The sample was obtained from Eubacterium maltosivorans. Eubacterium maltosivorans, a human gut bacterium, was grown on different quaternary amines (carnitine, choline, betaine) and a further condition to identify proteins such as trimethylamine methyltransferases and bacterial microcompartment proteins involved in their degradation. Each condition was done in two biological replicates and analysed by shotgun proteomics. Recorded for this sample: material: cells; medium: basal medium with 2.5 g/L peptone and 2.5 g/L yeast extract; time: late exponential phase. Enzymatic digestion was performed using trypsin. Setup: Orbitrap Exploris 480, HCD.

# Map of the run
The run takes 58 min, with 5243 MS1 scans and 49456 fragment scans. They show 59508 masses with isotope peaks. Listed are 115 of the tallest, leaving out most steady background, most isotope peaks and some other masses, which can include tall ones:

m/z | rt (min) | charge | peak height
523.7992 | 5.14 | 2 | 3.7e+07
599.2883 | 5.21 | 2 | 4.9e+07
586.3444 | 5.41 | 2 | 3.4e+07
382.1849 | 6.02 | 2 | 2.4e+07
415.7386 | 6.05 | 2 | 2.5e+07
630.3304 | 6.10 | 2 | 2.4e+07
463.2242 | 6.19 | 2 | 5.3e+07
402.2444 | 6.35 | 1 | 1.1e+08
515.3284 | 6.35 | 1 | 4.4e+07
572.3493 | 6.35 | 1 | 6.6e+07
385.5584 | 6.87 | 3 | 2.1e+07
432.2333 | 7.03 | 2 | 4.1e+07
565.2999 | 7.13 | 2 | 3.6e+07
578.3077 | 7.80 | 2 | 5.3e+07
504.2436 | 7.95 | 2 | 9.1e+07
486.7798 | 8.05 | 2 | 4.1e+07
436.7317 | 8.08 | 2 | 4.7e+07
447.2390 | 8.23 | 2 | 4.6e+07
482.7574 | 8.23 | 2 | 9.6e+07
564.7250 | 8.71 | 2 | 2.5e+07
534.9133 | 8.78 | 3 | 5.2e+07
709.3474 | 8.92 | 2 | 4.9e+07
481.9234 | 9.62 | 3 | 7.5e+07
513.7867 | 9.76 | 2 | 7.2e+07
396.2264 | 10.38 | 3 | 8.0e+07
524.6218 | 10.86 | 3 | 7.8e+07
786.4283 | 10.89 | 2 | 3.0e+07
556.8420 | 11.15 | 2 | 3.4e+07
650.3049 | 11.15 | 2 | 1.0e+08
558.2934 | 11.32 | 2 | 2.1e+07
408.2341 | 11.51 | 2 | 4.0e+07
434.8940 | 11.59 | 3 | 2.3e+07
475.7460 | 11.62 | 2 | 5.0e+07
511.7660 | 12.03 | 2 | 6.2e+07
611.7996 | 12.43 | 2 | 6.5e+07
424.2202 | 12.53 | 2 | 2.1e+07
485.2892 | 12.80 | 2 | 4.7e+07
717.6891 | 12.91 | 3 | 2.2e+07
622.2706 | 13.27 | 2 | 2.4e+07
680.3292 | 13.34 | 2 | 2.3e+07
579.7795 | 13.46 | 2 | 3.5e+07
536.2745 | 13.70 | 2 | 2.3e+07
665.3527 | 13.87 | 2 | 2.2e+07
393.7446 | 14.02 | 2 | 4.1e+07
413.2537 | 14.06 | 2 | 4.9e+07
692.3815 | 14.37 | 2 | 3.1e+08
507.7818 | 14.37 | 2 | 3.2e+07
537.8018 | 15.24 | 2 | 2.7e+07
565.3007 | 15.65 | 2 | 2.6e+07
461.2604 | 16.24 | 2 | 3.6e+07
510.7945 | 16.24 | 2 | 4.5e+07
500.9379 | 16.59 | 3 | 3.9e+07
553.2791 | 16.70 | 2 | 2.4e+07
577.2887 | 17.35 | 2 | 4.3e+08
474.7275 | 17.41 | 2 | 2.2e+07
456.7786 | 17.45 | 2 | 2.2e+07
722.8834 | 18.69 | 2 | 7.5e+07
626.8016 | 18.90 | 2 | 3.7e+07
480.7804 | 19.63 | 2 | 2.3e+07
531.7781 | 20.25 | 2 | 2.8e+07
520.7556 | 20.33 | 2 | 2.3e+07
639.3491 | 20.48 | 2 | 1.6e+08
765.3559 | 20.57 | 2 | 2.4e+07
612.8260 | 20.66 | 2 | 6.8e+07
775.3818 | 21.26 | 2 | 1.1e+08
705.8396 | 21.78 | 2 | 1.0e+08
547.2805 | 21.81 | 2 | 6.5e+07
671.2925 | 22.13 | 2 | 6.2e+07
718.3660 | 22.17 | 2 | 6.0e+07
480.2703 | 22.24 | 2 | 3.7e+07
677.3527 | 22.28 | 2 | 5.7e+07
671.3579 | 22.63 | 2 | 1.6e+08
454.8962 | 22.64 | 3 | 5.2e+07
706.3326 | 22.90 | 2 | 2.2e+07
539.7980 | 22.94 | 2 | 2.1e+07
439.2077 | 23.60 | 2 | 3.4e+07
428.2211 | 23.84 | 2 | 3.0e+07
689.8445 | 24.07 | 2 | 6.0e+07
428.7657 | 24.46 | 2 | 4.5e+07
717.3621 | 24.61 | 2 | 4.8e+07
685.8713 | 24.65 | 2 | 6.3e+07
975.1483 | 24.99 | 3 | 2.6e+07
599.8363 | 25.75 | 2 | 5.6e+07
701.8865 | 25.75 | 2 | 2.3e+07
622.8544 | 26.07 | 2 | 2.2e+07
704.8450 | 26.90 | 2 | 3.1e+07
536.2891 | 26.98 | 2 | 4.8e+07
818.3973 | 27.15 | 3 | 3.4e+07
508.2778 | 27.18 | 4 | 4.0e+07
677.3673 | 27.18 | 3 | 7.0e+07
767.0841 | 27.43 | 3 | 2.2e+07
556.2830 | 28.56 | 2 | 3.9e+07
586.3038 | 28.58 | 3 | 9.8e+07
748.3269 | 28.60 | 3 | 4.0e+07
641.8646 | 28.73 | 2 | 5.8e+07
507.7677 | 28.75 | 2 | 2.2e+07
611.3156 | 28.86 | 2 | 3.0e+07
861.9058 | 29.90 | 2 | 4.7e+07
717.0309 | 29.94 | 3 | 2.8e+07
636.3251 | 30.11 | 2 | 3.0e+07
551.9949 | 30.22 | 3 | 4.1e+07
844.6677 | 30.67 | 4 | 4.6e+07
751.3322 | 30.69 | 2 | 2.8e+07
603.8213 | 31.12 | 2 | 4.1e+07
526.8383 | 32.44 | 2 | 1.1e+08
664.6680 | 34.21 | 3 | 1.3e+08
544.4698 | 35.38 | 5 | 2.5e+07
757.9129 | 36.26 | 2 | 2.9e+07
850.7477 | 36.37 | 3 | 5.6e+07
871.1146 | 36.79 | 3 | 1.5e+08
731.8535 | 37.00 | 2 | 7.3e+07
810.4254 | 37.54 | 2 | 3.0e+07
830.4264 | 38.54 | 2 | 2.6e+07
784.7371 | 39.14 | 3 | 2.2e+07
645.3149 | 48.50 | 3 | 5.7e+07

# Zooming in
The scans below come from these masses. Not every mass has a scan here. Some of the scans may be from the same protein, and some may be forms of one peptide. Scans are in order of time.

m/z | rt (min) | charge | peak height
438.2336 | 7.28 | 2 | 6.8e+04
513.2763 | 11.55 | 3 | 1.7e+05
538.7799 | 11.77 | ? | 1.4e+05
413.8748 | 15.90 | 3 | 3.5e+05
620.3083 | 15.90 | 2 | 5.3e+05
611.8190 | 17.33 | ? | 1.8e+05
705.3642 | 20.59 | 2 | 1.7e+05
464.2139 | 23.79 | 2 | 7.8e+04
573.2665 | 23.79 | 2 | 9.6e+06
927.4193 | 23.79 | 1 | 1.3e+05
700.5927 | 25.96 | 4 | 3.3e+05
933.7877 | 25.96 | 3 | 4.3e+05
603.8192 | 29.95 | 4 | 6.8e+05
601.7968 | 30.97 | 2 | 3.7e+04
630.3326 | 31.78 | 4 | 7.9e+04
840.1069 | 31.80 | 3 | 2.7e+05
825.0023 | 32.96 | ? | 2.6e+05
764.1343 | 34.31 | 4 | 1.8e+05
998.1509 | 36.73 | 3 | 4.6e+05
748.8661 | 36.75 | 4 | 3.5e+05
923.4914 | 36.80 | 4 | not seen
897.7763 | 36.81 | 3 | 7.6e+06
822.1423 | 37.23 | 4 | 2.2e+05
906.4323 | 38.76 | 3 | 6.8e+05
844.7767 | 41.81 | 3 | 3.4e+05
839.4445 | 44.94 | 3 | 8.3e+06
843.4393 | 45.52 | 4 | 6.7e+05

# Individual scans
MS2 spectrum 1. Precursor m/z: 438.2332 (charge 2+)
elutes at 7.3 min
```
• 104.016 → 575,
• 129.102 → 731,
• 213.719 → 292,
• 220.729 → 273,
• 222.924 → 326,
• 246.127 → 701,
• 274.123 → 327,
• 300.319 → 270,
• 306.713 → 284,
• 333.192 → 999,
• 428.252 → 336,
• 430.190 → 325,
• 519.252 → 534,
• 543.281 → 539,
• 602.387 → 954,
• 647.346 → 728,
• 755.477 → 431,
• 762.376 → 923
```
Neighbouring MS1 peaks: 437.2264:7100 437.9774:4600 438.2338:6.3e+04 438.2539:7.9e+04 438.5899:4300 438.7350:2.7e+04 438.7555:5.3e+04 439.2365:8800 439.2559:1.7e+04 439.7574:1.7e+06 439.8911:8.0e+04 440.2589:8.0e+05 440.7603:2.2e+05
Annotated peaks:
| m/z | ion |
|---|---|
| 333.192 | y2 +WK |
| 519.252 | y4 +AD |
| 647.346 | y5 +K |
| 762.376 | y6 +D |
| 428.252 | b4 |
| 543.281 | b5 +D |
| 129.102 | y1-H2O |
| 430.190 | internal DKAD |
Putative peptide: IDKADWK
Match confidence: very high
Source protein: Transketolase (CPZ25_010845, A0A4P9C8J2)

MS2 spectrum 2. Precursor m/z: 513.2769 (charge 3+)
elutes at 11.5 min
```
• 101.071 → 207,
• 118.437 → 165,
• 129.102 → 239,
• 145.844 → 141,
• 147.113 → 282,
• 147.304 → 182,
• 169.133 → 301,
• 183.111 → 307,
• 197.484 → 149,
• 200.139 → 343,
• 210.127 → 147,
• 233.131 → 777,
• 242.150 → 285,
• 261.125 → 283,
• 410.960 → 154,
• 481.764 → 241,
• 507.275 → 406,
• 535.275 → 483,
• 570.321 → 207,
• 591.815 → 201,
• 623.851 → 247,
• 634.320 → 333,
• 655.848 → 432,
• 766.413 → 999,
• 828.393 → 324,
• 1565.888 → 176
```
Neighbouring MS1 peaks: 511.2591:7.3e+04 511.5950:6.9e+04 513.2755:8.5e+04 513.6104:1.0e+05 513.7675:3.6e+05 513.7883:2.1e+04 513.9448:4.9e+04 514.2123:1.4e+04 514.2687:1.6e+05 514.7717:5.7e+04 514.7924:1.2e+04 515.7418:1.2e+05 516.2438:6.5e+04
Annotated peaks:
| m/z | ion |
|---|---|
| 147.113 | y1 +K |
| 634.320 | y5 |
| 828.393 | y7 +GH |
| 535.275 | y9²⁺ +LQ |
| 591.815 | y10²⁺ +I |
| 655.848 | y12²⁺ +GA |
| 129.102 | y1-H2O |
| 570.321 | y5-CH4SO |
| 623.851 | y12-CH4SO²⁺ |
| 210.127 | b2-H2O |
| 101.071 | a1 |
| 200.139 | a2 |
| 507.275 | parent-H2O³⁺ |
| 242.150 | internal GAI |
Putative peptide: QVGAILQGHPDM[Oxidation]KK
Match confidence: high
Source protein: Transketolase (CPZ25_010845, A0A4P9C8J2)

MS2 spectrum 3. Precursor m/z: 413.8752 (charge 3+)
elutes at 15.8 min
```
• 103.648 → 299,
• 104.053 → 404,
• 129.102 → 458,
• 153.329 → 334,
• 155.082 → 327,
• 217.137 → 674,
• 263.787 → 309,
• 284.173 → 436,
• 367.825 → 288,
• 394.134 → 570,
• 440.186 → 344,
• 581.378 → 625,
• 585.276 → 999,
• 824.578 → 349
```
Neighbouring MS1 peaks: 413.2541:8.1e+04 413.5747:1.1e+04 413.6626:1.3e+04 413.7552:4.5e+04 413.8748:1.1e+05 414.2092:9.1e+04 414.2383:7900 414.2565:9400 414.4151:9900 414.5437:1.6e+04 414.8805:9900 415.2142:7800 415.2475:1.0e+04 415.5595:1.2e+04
Annotated peaks:
| m/z | ion |
|---|---|
| 284.173 | y2 +HK |
| 585.276 | y4 +WD |
| 129.102 | y1-H2O |
Putative peptide: EANNIIWDHK
Match confidence: low
Source protein: IMP dehydrogenase (CPZ25_008460, A0A4P9C9K0), if the peptide is right

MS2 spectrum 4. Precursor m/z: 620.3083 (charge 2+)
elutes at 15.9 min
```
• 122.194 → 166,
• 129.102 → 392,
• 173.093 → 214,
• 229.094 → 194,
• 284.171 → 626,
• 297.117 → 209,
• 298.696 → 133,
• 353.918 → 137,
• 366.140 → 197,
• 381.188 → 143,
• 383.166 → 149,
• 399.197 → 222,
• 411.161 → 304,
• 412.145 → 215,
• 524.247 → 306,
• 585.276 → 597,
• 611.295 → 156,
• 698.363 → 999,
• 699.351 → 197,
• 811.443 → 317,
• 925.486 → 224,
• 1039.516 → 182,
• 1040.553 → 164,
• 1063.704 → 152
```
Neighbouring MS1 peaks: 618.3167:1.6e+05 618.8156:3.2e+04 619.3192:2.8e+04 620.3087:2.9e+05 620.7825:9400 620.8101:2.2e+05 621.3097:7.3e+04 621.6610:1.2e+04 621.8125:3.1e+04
Annotated peaks:
| m/z | ion |
|---|---|
| 284.171 | y2 +HK |
| 399.197 | y3 +D |
| 585.276 | y4 +W |
| 698.363 | y5 +I |
| 811.443 | y6 +I |
| 925.486 | y7 +N |
| 129.102 | y1-H2O |
| 381.188 | y3-H2O |
| 297.117 | b3-H2O |
| 411.161 | b4-H2O |
| 412.145 | b4-NH3 |
| 524.247 | b5-H2O |
| 173.093 | a2 |
| 229.094 | internal NN |
Putative peptide: EANNIIWDHK
Match confidence: very high
Source protein: IMP dehydrogenase (CPZ25_008460, A0A4P9C9K0)

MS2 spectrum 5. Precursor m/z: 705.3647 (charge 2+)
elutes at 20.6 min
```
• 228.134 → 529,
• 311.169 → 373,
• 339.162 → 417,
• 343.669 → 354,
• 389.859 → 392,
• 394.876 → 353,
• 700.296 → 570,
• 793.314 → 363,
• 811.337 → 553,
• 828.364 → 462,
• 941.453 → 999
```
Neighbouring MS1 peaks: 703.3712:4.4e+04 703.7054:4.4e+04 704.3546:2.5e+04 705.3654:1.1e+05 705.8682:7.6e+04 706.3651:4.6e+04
Annotated peaks:
| m/z | ion |
|---|---|
| 700.296 | y6 |
| 828.364 | y7 +Q |
| 941.453 | y8 +L |
| 228.134 | b2 +QV |
| 811.337 | y7-NH3 |
| 339.162 | b4-NH3 |
Putative peptide: QVGAILQGHPDM[Oxidation]K
Match confidence: high
Source protein: Transketolase (CPZ25_010845, A0A4P9C8J2)

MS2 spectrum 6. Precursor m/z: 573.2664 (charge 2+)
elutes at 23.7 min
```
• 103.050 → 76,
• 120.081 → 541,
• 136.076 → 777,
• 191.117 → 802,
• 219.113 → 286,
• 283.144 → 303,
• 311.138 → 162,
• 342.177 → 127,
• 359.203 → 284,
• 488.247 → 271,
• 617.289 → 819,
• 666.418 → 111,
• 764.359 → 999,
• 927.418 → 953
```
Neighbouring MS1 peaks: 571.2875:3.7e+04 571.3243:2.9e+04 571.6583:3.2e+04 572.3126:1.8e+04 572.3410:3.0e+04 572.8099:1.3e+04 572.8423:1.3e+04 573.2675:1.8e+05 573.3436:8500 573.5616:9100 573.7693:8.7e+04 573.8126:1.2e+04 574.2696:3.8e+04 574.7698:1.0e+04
Annotated peaks:
| m/z | ion |
|---|---|
| 359.203 | y3 +PSR |
| 488.247 | y4 +E |
| 617.289 | y5 +E |
| 764.359 | y6 +F |
| 927.418 | y7 +Y |
| 219.113 | b2 +AF |
| 342.177 | y3-NH3 |
| 191.117 | a2 |
| 283.144 | internal FY-CO |
| 311.138 | internal FY |
| 120.081 | immonium F |
| 136.076 | immonium Y |
Putative peptide: AFYFEEPSR
Match confidence: very high
Source protein: IMP dehydrogenase (CPZ25_008460, A0A4P9C9K0)

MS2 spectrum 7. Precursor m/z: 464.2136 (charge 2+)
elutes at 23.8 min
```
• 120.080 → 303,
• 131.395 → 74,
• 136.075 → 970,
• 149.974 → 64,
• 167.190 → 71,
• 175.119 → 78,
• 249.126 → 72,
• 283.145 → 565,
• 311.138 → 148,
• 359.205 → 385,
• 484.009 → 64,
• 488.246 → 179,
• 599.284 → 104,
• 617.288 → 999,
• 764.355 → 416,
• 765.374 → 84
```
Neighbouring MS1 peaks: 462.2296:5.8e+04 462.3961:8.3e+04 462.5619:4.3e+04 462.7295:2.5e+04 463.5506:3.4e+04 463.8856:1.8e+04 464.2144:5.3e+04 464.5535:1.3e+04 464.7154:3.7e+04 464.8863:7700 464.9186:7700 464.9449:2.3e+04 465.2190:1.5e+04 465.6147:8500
Compared with scan 6, the neutral mass is about 218.11 Da lighter. The two peak together, so the shorter may have broken off the longer in the ion source. Shared peaks include scan 6's y3, y4, y5 and y6.
Annotated peaks:
| m/z | ion |
|---|---|
| 175.119 | y1 +R |
| 359.205 | y3 +PS |
| 488.246 | y4 +E |
| 617.288 | y5 +E |
| 764.355 | y6 +F |
| 311.138 | b2 +YF |
| 599.284 | y5-H2O |
| 283.145 | a2 |
| 120.080 | immonium F |
| 136.075 | immonium Y |
Putative peptide: YFEEPSR
Match confidence: very high
Source protein: IMP dehydrogenase (CPZ25_008460, A0A4P9C9K0)

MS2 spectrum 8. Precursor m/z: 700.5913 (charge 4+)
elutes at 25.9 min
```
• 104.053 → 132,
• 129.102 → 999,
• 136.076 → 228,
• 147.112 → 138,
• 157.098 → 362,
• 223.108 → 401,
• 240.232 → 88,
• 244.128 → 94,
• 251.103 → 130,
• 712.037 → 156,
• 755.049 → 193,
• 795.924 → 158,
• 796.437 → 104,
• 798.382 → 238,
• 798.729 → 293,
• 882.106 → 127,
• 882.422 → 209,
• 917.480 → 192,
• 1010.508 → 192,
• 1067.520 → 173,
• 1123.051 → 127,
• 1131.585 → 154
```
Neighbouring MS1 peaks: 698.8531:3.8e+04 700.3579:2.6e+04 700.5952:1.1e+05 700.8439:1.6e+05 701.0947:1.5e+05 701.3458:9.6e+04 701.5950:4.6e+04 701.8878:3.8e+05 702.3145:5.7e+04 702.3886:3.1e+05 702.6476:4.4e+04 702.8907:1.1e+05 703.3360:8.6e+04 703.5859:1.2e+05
Annotated peaks:
| m/z | ion |
|---|---|
| 147.112 | y1 +K |
| 795.924 | y15²⁺ |
| 917.480 | y17²⁺ +GW |
| 1131.585 | y21²⁺ |
| 798.382 | y22³⁺ +M |
| 157.098 | b2 +GV |
| 244.128 | b3 +S |
| 1123.051 | y21-NH3²⁺ |
| 129.102 | a2 |
| 223.108 | internal SY-CO |
| 251.103 | internal SY |
| 104.053 | immonium M |
| 136.076 | immonium Y |
Putative peptide: GVSYMENNAGWHGKGPNAEQVEIALK
Match confidence: high
Source protein: Transketolase (CPZ25_010845, A0A4P9C8J2)

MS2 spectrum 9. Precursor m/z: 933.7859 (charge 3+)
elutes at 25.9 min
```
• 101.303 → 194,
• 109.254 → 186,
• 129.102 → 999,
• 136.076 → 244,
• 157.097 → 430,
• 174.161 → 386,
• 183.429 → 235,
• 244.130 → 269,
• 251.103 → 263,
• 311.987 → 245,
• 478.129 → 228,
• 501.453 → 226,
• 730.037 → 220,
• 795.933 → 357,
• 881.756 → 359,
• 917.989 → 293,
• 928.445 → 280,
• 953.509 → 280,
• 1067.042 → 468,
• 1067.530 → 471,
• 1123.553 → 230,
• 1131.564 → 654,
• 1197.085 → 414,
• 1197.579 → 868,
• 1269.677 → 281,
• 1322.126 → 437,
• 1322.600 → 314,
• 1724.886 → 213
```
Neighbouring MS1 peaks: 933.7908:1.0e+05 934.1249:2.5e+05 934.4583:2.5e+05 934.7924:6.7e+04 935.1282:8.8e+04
Same neutral mass as scan 8, at another charge and at about the same time. The peaks in common include that scan's b2, b3, y15²⁺ and y21²⁺.
Annotated peaks:
| m/z | ion |
|---|---|
| 795.933 | y15²⁺ |
| 1067.042 | y20²⁺ |
| 1131.564 | y21²⁺ +E |
| 1197.085 | y22²⁺ +M |
| 1322.126 | y24²⁺ +SY |
| 881.756 | y24³⁺ |
| 157.097 | b2 +GV |
| 244.130 | b3 +S |
| 129.102 | a2 |
| 251.103 | internal SY |
| 136.076 | immonium Y |
| 1197.579 | y22²⁺ iso1 |
Putative peptide: GVSYMENNAGWHGKGPNAEQVEIALK
Match confidence: low
Source protein: Transketolase (CPZ25_010845, A0A4P9C8J2), if the peptide is right

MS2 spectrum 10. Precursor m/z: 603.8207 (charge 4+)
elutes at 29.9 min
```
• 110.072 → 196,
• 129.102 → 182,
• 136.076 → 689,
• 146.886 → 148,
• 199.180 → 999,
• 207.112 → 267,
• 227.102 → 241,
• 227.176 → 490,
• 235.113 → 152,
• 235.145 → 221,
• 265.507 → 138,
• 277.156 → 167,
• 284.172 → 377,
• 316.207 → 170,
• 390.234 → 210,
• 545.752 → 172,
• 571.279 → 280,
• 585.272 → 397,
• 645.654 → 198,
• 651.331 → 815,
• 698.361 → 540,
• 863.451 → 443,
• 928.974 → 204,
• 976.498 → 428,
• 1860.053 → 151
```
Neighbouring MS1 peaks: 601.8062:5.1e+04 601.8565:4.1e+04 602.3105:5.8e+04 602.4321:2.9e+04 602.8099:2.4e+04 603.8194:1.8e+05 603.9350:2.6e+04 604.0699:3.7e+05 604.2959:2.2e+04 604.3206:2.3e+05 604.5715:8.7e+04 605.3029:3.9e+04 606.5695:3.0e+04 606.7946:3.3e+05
Compared with scan 4, the neutral mass is about 1172.65 Da heavier. Recurring here: scan 4's y2, y4 and y5.
Annotated peaks:
| m/z | ion |
|---|---|
| 284.172 | y2 +HK |
| 585.272 | y4 +WD |
| 698.361 | y5 +I |
| 863.451 | y15²⁺ |
| 976.498 | y17²⁺ +PE |
| 651.331 | y17³⁺ |
| 227.176 | b2 +II |
| 390.234 | b3 +Y |
| 129.102 | y1-H2O |
| 199.180 | a2 |
| 227.102 | internal PE |
| 277.156 | internal IY |
| 110.072 | immonium H |
| 136.076 | immonium Y |
Putative peptide: IIYAPEGTSLKEANNIIWDHK
Match confidence: high
Source protein: IMP dehydrogenase (CPZ25_008460, A0A4P9C9K0)

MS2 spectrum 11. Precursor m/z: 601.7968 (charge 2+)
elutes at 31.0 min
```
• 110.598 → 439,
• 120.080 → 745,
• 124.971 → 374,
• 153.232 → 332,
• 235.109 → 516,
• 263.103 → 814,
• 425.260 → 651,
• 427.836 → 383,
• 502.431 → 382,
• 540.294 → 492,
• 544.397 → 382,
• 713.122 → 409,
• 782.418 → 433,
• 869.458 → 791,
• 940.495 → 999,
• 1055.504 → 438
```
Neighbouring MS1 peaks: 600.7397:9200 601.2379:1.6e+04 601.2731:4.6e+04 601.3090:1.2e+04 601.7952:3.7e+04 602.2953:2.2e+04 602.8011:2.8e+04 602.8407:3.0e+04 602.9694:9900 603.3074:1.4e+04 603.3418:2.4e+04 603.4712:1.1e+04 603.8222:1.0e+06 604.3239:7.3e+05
Annotated peaks:
| m/z | ion |
|---|---|
| 425.260 | y3 +HLR |
| 540.294 | y4 +D |
| 782.418 | y6 +EL |
| 869.458 | y7 +S |
| 940.495 | y8 +A |
| 1055.504 | y9 +D |
| 263.103 | b2 +FD |
| 235.109 | a2 |
| 120.080 | immonium F |
Putative peptide: FDASELDHLR
Match confidence: high
Source protein: Transketolase (CPZ25_010845, A0A4P9C8J2)

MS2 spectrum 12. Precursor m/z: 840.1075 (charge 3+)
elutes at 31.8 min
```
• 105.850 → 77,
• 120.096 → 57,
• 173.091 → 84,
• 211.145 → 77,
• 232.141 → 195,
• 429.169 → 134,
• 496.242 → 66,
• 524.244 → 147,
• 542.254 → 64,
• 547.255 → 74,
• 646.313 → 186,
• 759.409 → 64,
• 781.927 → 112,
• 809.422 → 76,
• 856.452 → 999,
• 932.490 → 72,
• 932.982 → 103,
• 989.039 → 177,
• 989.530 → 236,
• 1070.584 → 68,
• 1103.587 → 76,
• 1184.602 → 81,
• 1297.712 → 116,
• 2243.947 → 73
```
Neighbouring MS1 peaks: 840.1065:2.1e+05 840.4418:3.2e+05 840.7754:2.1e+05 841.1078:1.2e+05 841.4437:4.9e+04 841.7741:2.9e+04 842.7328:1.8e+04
Annotated peaks:
| m/z | ion |
|---|---|
| 232.141 | y2 +GR |
| 547.255 | y5 +AED |
| 646.313 | y6 +V |
| 759.409 | y7 +I |
| 856.452 | y8 +P |
| 1070.584 | y10 +TL |
| 1297.712 | y12 +LN |
| 781.927 | y14²⁺ +HK |
| 932.490 | y16²⁺ +WD |
| 989.039 | y17²⁺ +I |
| 429.169 | b4 |
| 542.254 | b5 +I |
| 524.244 | b5-H2O |
| 173.091 | a2 |
| 211.145 | internal LP |
Putative peptide: EANNIIWDHKLNTLPIVAEDGR
Match confidence: very high
Source protein: IMP dehydrogenase (CPZ25_008460, A0A4P9C9K0)

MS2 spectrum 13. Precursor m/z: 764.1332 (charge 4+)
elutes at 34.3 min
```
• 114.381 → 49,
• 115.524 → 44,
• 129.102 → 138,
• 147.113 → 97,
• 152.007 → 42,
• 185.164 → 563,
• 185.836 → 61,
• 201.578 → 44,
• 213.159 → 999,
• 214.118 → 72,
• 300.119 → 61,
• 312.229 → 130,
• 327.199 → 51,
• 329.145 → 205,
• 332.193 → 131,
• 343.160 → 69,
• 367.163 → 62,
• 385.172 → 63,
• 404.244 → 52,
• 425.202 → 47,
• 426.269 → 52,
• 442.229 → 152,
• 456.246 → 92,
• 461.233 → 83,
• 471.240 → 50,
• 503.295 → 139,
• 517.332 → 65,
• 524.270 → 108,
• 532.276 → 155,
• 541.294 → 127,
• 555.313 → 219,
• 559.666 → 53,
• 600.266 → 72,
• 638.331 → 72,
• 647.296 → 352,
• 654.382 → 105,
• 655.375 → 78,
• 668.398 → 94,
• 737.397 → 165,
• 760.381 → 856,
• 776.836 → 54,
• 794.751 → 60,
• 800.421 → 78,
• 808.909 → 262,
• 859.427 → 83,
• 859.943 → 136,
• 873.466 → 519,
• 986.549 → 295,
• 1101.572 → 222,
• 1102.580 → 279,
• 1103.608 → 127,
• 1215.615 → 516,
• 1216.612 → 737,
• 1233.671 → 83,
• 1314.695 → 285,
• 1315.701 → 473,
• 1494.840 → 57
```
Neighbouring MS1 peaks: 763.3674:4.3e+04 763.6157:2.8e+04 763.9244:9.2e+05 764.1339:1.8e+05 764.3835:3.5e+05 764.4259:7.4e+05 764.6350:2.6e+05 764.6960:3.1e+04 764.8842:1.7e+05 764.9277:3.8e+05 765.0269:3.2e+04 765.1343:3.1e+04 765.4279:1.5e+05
Annotated peaks:
| m/z | ion |
|---|---|
| 147.113 | y1 +K |
| 404.244 | y3 +KE |
| 517.332 | y4 +L |
| 760.381 | y13²⁺ |
| 808.909 | y14²⁺ +P |
| 859.427 | y15²⁺ +T |
| 638.331 | b6 |
| 737.397 | b7 +V |
| 129.102 | y1-H2O |
| 1215.615 | y10-NH3 |
| 1315.701 | y11-H2O |
| 300.119 | internal PSD |
| 385.172 | internal TPDA |
| 1216.612 | y10-NH3 iso1 |
Putative peptide: AYKAGFVPSDSNVTPDATMQDILDLKEK
Match confidence: high
Source protein: IMP dehydrogenase (CPZ25_008460, A0A4P9C9K0)
Probably mixed in: VLVNDLILDAEGQK/2 at m/z 763.93, with b2 213.159, b3 312.229, y3 332.193, b4 426.269, y4 461.233, b5 541.294, y6 647.296, b6 654.382, y8 873.466, y9 986.549, y10 1101.572

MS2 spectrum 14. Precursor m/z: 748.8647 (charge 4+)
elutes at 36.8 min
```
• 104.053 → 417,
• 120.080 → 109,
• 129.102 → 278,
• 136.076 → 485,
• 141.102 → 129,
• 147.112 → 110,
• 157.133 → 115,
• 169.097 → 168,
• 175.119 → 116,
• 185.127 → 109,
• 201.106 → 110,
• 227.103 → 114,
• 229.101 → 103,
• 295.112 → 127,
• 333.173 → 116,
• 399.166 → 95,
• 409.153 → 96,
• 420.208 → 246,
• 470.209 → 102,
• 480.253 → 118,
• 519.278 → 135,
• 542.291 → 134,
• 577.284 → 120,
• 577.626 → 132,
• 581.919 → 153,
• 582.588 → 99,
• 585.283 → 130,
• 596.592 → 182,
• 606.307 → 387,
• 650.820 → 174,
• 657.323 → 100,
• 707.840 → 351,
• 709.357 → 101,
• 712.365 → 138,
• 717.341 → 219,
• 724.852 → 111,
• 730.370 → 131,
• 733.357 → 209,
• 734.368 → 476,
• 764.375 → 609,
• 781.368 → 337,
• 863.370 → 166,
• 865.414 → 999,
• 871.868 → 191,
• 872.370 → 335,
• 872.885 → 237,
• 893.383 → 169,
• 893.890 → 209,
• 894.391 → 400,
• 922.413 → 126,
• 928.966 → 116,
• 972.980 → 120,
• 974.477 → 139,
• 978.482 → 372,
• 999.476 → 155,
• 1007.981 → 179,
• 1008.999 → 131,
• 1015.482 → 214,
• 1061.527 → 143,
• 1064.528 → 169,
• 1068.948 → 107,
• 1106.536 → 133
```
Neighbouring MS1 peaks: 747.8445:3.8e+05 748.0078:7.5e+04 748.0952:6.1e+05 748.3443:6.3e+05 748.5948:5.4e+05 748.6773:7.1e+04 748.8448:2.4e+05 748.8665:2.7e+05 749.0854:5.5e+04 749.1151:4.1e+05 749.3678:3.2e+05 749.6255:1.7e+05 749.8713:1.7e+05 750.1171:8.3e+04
Annotated peaks:
| m/z | ion |
|---|---|
| 147.112 | y1 +K |
| 333.173 | y3 +GE |
| 420.208 | y4 +S |
| 519.278 | y5 +V |
| 606.307 | y6 +S |
| 734.368 | y7 +Q |
| 865.414 | y8 +M |
| 978.482 | y9 +I |
| 733.357 | y14²⁺ |
| 650.820 | b11²⁺ |
| 707.840 | b12²⁺ +N |
| 764.375 | b13²⁺ +I |
| 928.966 | b16²⁺ +PMT |
| 1007.981 | b18²⁺ +SA |
| 1064.528 | b19²⁺ +I |
| 129.102 | y1-H2O |
| 717.341 | y7-NH3 |
| 724.852 | y14-NH3²⁺ |
| 781.368 | y15-NH3²⁺ |
| 999.476 | b18-NH3²⁺ |
| 157.133 | internal AI-CO |
| 185.127 | internal AI |
| 201.106 | internal PM-CO |
| 229.101 | internal PM |
| 295.112 | internal YM |
| 409.153 | internal YMN |
| 104.053 | immonium M |
| 120.080 | immonium F |
| 136.076 | immonium Y |
Putative peptide: FKKGEESSIYMNIPMTSAIMQSVSGEK
Match confidence: high
Source protein: IMP dehydrogenase (CPZ25_008460, A0A4P9C9K0)

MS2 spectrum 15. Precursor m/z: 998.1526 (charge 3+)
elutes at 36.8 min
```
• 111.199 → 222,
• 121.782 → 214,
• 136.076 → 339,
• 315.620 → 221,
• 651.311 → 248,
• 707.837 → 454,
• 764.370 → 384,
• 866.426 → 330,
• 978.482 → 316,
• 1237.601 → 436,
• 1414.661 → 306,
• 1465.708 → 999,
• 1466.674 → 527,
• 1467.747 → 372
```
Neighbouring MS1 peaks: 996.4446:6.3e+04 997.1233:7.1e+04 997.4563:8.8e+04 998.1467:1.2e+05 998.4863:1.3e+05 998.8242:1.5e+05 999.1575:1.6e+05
The same neutral mass as scan 14, at another charge and at about the same time. The peaks in common include that scan's b12²⁺, b13²⁺ and y9.
Annotated peaks:
| m/z | ion |
|---|---|
| 978.482 | y9 |
| 1237.601 | y12 +TSA |
| 1465.708 | y14 +PM |
| 1414.661 | b12 |
| 707.837 | b12²⁺ |
| 764.370 | b13²⁺ +I |
| 136.076 | immonium Y |
Putative peptide: FKKGEESSIYMNIPMTSAIMQSVSGEK
Match confidence: low
Source protein: IMP dehydrogenase (CPZ25_008460, A0A4P9C9K0), if the peptide is right

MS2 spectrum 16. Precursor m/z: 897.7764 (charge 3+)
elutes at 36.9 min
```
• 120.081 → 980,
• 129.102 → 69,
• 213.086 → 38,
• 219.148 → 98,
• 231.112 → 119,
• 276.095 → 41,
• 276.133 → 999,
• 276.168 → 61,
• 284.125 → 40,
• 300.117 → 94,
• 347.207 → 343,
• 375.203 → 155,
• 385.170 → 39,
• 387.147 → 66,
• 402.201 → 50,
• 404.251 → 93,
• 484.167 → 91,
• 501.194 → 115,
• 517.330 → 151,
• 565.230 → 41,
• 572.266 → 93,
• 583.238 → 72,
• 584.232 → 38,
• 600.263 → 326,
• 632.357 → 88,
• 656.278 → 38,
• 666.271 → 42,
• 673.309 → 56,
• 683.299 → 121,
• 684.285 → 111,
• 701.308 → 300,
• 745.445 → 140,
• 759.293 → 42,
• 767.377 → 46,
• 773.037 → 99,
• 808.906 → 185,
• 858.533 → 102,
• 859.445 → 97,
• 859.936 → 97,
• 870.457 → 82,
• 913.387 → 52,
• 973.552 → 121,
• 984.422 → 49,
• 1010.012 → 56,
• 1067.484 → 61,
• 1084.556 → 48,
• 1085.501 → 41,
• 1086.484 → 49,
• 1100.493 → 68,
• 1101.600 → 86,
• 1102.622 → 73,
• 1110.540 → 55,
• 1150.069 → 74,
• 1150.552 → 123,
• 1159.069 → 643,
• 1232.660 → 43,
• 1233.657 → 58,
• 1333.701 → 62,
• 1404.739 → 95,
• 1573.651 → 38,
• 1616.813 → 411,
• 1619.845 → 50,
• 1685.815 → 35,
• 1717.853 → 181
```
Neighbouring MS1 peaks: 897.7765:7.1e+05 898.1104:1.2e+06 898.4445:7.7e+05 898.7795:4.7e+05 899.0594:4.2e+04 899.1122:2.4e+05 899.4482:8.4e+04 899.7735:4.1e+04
Against scan 13, this peptide measures about 362.20 Da lighter. The peaks in common include scan 13's y3, y4, y14²⁺ and y15²⁺. Shifted by that mass: scan 13's b6 to 276.133 (b3 here), b7 to 375.203 (b4 here).
Annotated peaks:
| m/z | ion |
|---|---|
| 404.251 | y3 +KEK |
| 517.330 | y4 +L |
| 632.357 | y5 +D |
| 745.445 | y6 +L |
| 858.533 | y7 +I |
| 973.552 | y8 +D |
| 1101.600 | y9 +Q |
| 1232.660 | y10 +M |
| 1333.701 | y11 +T |
| 1404.739 | y12 +A |
| 1616.813 | y14 +PD |
| 808.906 | y14²⁺ |
| 1717.853 | y15 +T |
| 859.445 | y15²⁺ |
| 1110.540 | y20²⁺ |
| 1159.069 | y21²⁺ +P |
| 276.133 | b3 +AGF |
| 375.203 | b4 +V |
| 129.102 | y1-H2O |
| 1150.069 | y21-H2O²⁺ |
| 1150.552 | y21-NH3²⁺ |
| 347.207 | a4 |
| 213.086 | internal PD |
| 284.125 | internal PDA |
| 300.117 | internal PSD |
| 385.170 | internal TPDA |
| 387.147 | internal PSDS |
| 402.201 | internal SNVT |
| 501.194 | internal PSDSN |
| 600.263 | internal PSDSNV |
| 120.081 | immonium F |
| 1233.657 | y10 iso1 |
Putative peptide: AGFVPSDSNVTPDATMQDILDLKEK
Match confidence: very high
Source protein: IMP dehydrogenase (CPZ25_008460, A0A4P9C9K0)

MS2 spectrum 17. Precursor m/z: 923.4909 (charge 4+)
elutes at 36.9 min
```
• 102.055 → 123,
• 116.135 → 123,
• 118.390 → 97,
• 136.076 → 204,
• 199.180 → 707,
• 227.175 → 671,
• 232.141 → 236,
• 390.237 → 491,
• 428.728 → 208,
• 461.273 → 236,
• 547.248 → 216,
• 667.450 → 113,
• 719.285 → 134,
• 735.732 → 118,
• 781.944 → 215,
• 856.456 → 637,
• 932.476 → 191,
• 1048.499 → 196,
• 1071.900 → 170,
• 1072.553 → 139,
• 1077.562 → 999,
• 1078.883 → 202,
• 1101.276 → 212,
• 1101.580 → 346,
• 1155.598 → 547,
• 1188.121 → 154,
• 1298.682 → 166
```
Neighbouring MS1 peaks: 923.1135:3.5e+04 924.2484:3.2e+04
Compared with scan 12, the neutral mass is about 1172.63 Da heavier. Shared peaks include scan 12's y2, y5, y8 and y14²⁺.
Annotated peaks:
| m/z | ion |
|---|---|
| 232.141 | y2 +GR |
| 547.248 | y5 +AED |
| 856.456 | y8 +PIV |
| 428.728 | y8²⁺ |
| 781.944 | y14²⁺ |
| 1077.562 | y29³⁺ |
| 1155.598 | y31³⁺ +YA |
| 227.175 | b2 +II |
| 390.237 | b3 +Y |
| 461.273 | b4 +A |
| 932.476 | b9 |
| 199.180 | a2 |
| 102.055 | immonium E |
| 136.076 | immonium Y |
Putative peptide: IIYAPEGTSLKEANNIIWDHKLNTLPIVAEDGR
Match confidence: high
Source protein: IMP dehydrogenase (CPZ25_008460, A0A4P9C9K0)

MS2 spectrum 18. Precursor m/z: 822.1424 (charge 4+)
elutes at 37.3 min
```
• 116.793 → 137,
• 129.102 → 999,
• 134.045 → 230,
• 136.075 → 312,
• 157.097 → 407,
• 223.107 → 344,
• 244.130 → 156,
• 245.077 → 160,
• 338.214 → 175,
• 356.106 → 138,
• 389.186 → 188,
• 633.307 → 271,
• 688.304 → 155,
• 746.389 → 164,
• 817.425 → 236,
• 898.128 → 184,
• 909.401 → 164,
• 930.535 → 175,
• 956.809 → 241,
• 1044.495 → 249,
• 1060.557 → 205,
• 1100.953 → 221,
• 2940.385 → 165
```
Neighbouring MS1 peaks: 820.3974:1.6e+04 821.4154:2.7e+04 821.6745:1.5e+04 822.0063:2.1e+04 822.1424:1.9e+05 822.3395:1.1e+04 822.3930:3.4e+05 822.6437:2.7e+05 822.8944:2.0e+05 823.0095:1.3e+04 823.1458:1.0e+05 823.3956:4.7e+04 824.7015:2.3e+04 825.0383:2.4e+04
Against scan 8, this peptide measures about 486.20 Da heavier. Shared peaks include that scan's b2 and b3. Moved by the same mass: scan 8's y1 to 633.307 (y5 here).
Annotated peaks:
| m/z | ion |
|---|---|
| 134.045 | y1 +D |
| 633.307 | y5 |
| 746.389 | y6 +L |
| 817.425 | y7 +A |
| 157.097 | b2 +GV |
| 244.130 | b3 +S |
| 245.077 | y2-H2O |
| 389.186 | b4-H2O |
| 129.102 | a2 |
| 136.075 | immonium Y |
Putative peptide: GVSYMENNAGWHGKGPNAEQVEIALKELED
Match confidence: low
Source protein: Transketolase (CPZ25_010845, A0A4P9C8J2), if the peptide is right

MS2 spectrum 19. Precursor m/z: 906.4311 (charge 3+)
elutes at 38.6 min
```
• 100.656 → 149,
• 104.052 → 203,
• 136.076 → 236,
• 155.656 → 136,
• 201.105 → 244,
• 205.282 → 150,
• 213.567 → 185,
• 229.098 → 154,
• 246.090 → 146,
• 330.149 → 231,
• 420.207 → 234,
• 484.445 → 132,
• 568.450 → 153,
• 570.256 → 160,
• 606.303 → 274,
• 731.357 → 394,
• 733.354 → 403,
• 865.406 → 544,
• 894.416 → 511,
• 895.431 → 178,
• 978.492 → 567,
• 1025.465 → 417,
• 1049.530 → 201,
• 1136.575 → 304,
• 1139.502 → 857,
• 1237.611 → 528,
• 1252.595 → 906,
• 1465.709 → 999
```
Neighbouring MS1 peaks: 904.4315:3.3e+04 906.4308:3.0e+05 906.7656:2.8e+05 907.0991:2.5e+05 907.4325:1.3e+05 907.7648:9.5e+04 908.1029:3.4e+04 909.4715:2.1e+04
Compared with scan 14, the neutral mass is about 275.16 Da lighter. Recurring here: scan 14's y4, y6, y8, y9 and y14²⁺. Moved by the same mass, divided by the ion's charge: that scan's b12²⁺ to 570.256 (b10²⁺ here).
Annotated peaks:
| m/z | ion |
|---|---|
| 420.207 | y4 |
| 606.303 | y6 +SV |
| 865.406 | y8 +MQ |
| 978.492 | y9 +I |
| 1049.530 | y10 +A |
| 1136.575 | y11 +S |
| 1237.611 | y12 +T |
| 1465.709 | y14 +PM |
| 733.354 | y14²⁺ |
| 731.357 | b7 |
| 894.416 | b8 +Y |
| 1025.465 | b9 +M |
| 1139.502 | b10 +N |
| 570.256 | b10²⁺ |
| 1252.595 | b11 +I |
| 201.105 | internal PM-CO |
| 229.098 | internal PM |
| 246.090 | internal MN |
| 330.149 | internal PMT |
| 104.052 | immonium M |
| 136.076 | immonium Y |
Putative peptide: KGEESSIYMNIPMTSAIMQSVSGEK
Match confidence: very high
Source protein: IMP dehydrogenase (CPZ25_008460, A0A4P9C9K0)

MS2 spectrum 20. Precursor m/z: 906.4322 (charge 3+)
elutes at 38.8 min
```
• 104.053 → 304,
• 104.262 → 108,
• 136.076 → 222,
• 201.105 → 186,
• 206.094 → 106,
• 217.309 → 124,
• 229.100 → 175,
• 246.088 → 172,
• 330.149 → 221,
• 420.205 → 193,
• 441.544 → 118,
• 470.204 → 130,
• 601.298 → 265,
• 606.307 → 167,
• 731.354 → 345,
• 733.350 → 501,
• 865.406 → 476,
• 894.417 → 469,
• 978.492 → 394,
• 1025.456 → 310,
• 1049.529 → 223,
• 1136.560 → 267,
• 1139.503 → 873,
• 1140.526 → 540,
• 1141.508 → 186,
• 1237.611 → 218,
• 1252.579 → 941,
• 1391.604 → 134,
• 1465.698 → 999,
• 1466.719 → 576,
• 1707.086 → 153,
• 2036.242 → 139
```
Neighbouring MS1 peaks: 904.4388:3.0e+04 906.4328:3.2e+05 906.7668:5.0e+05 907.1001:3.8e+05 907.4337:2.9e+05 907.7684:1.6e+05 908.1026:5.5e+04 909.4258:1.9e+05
The same precursor as scan 19 and at about the same time. Shared peaks include scan 19's y6, y8, y9, y10, y11, y12, y14 and y14²⁺.
Annotated peaks:
| m/z | ion |
|---|---|
| 420.205 | y4 |
| 606.307 | y6 +SV |
| 865.406 | y8 +MQ |
| 978.492 | y9 +I |
| 1049.529 | y10 +A |
| 1136.560 | y11 +S |
| 1237.611 | y12 +T |
| 1465.698 | y14 +PM |
| 733.350 | y14²⁺ |
| 731.354 | b7 |
| 894.417 | b8 +Y |
| 1025.456 | b9 +M |
| 1139.503 | b10 +N |
| 1252.579 | b11 +I |
| 1140.526 | b21-H2O²⁺ |
| 201.105 | internal PM-CO |
| 229.100 | internal PM |
| 246.088 | internal MN |
| 330.149 | internal PMT |
| 601.298 | internal PMTSAI |
| 104.053 | immonium M |
| 136.076 | immonium Y |
Putative peptide: KGEESSIYMNIPMTSAIMQSVSGEK
Match confidence: very high
Source protein: IMP dehydrogenase (CPZ25_008460, A0A4P9C9K0)

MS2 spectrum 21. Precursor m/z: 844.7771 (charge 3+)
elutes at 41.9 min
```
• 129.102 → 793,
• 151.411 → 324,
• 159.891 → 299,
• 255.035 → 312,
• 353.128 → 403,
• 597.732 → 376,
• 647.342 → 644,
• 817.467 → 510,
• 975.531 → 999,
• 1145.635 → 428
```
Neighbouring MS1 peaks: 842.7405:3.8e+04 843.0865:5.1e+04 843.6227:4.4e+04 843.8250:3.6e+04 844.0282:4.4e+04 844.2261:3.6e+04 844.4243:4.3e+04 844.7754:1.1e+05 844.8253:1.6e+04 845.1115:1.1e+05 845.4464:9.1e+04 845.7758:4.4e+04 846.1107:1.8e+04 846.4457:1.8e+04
Annotated peaks:
| m/z | ion |
|---|---|
| 647.342 | y7 |
| 817.467 | y9 +AV |
| 975.531 | y11 +SA |
| 1145.635 | y13 +GI |
| 129.102 | y1-H2O |
Putative peptide: KIPGVDM[Oxidation]STGSLGQGISAAVGMALGAK
Match confidence: low
Source protein: Transketolase (CPZ25_010845, A0A4P9C8J2), if the peptide is right

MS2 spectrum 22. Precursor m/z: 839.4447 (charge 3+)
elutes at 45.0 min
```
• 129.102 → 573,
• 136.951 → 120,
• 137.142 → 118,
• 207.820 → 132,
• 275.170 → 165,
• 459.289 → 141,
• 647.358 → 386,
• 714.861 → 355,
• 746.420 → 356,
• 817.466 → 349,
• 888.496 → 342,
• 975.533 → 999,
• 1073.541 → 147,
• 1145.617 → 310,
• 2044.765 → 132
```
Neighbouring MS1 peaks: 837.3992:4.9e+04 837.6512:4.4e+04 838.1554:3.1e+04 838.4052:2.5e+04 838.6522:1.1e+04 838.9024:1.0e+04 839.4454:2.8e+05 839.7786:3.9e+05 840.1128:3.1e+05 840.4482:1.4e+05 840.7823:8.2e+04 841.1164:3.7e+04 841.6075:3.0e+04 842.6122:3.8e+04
Annotated peaks:
| m/z | ion |
|---|---|
| 275.170 | y3 +GAK |
| 459.289 | y5 +AL |
| 647.358 | y7 +GM |
| 746.420 | y8 +V |
| 817.466 | y9 +A |
| 888.496 | y10 +A |
| 975.533 | y11 +S |
| 1145.617 | y13 +GI |
| 1073.541 | b11 |
| 714.861 | b15²⁺ |
| 129.102 | y1-H2O |
Putative peptide: KIPGVDMSTGSLGQGISAAVGMALGAK
Match confidence: high
Source protein: Transketolase (CPZ25_010845, A0A4P9C8J2)

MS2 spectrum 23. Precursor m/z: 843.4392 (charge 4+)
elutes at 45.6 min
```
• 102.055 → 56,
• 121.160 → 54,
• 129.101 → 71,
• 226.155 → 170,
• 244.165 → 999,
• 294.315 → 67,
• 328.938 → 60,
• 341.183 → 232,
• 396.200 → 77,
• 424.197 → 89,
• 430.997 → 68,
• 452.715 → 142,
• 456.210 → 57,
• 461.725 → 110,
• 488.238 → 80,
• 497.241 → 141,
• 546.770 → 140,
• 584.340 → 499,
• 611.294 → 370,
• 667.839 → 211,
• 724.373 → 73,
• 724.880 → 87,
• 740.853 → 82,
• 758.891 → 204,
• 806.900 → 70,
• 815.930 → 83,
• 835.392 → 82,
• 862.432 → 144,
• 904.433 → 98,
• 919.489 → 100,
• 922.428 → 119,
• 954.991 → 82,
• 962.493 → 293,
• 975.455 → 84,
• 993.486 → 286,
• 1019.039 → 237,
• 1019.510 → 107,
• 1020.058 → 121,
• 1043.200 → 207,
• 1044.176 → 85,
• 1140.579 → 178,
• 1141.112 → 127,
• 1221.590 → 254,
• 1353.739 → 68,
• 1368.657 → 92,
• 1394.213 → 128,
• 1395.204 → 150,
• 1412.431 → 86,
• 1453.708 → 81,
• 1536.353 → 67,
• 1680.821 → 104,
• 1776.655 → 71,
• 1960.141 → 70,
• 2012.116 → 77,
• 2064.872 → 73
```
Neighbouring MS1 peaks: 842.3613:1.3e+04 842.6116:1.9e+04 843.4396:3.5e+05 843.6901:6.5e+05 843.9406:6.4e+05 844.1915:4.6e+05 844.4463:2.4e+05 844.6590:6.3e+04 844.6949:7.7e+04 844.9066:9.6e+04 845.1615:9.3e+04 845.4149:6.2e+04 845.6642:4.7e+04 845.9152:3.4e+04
Annotated peaks:
| m/z | ion |
|---|---|
| 244.165 | y2 +PK |
| 584.340 | y5 +PKD |
| 862.432 | y14²⁺ |
| 962.493 | y16²⁺ +SL |
| 1019.039 | y17²⁺ +L |
| 424.197 | b5 |
| 835.392 | b10 |
| 922.428 | b11 +S |
| 461.725 | b11²⁺ |
| 993.486 | b12 +A |
| 497.241 | b12²⁺ |
| 546.770 | b13²⁺ +V |
| 1221.590 | b14 +E |
| 611.294 | b14²⁺ |
| 667.839 | b15²⁺ +I |
| 724.373 | b16²⁺ +L |
| 1394.213 | b27²⁺ |
| 1043.200 | b30³⁺ +PKD |
| 129.101 | y1-H2O |
| 226.155 | y2-H2O |
| 341.183 | y3-H2O |
| 904.433 | b11-H2O |
| 452.715 | b11-H2O²⁺ |
| 975.455 | b12-H2O |
| 488.238 | b12-H2O²⁺ |
| 758.891 | b17-H2O²⁺ |
| 396.200 | a5 |
| 456.210 | internal DPKD |
| 102.055 | immonium E |
| 724.880 | b16²⁺ iso1 |
Putative peptide: AASGHPGGSLSAVEILSLLYFEKMNVDPKDPK
Match confidence: high
Source protein: Transketolase (CPZ25_010845, A0A4P9C8J2)

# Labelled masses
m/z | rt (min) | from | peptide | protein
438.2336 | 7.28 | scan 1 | IDKADWK | Transketolase (A0A4P9C8J2)
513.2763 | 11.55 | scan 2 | QVGAILQGHPDM[Oxidation]KK | Transketolase (A0A4P9C8J2)
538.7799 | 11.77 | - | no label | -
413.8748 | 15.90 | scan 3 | EANNIIWDHK (uncertain) | IMP dehydrogenase (A0A4P9C9K0), if the peptide is right
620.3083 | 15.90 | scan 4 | EANNIIWDHK | IMP dehydrogenase (A0A4P9C9K0)
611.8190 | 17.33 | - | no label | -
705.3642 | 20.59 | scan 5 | QVGAILQGHPDM[Oxidation]K | Transketolase (A0A4P9C8J2)
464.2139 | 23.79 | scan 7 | YFEEPSR | IMP dehydrogenase (A0A4P9C9K0)
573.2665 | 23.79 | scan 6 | AFYFEEPSR | IMP dehydrogenase (A0A4P9C9K0)
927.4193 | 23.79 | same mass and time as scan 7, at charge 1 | YFEEPSR | IMP dehydrogenase (A0A4P9C9K0)
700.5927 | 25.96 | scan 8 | GVSYMENNAGWHGKGPNAEQVEIALK | Transketolase (A0A4P9C8J2)
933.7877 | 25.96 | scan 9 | GVSYMENNAGWHGKGPNAEQVEIALK (uncertain) | Transketolase (A0A4P9C8J2), if the peptide is right
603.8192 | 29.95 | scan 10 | IIYAPEGTSLKEANNIIWDHK | IMP dehydrogenase (A0A4P9C9K0)
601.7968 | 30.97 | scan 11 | FDASELDHLR | Transketolase (A0A4P9C8J2)
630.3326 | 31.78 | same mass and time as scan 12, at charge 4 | EANNIIWDHKLNTLPIVAEDGR | IMP dehydrogenase (A0A4P9C9K0)
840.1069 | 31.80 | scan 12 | EANNIIWDHKLNTLPIVAEDGR | IMP dehydrogenase (A0A4P9C9K0)
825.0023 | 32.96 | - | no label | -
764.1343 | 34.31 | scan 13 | AYKAGFVPSDSNVTPDATMQDILDLKEK | IMP dehydrogenase (A0A4P9C9K0)
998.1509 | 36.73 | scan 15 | FKKGEESSIYMNIPMTSAIMQSVSGEK (uncertain) | IMP dehydrogenase (A0A4P9C9K0), if the peptide is right
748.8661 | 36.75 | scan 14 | FKKGEESSIYMNIPMTSAIMQSVSGEK | IMP dehydrogenase (A0A4P9C9K0)
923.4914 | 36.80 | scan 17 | IIYAPEGTSLKEANNIIWDHKLNTLPIVAEDGR | IMP dehydrogenase (A0A4P9C9K0)
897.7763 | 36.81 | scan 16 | AGFVPSDSNVTPDATMQDILDLKEK | IMP dehydrogenase (A0A4P9C9K0)
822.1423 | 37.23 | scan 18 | GVSYMENNAGWHGKGPNAEQVEIALKELED (uncertain) | Transketolase (A0A4P9C8J2), if the peptide is right
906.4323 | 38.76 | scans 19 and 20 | KGEESSIYMNIPMTSAIMQSVSGEK | IMP dehydrogenase (A0A4P9C9K0)
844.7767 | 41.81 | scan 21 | KIPGVDM[Oxidation]STGSLGQGISAAVGMALGAK (uncertain) | Transketolase (A0A4P9C8J2), if the peptide is right
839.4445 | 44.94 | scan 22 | KIPGVDMSTGSLGQGISAAVGMALGAK | Transketolase (A0A4P9C8J2)
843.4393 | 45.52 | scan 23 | AASGHPGGSLSAVEILSLLYFEKMNVDPKDPK | Transketolase (A0A4P9C8J2)

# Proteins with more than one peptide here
- Scans 1, 2, 5, 8, 11, 22 and 23: 7 peptides of Transketolase (CPZ25_010845, A0A4P9C8J2). These scans cover residues 22-53, 81-137 and 240-265 of its 269 residues. Scans 9, 18 and 21 may belong here too.
- Scans 4, 6, 7, 10, 12, 13, 14, 16, 17, 19 and 20: 10 peptides of IMP dehydrogenase (CPZ25_008460, A0A4P9C9K0). These scans cover residues 2-10, 40-66, 98-125 and 173-205 of its 502 residues. Scans 3 and 15 may belong here too.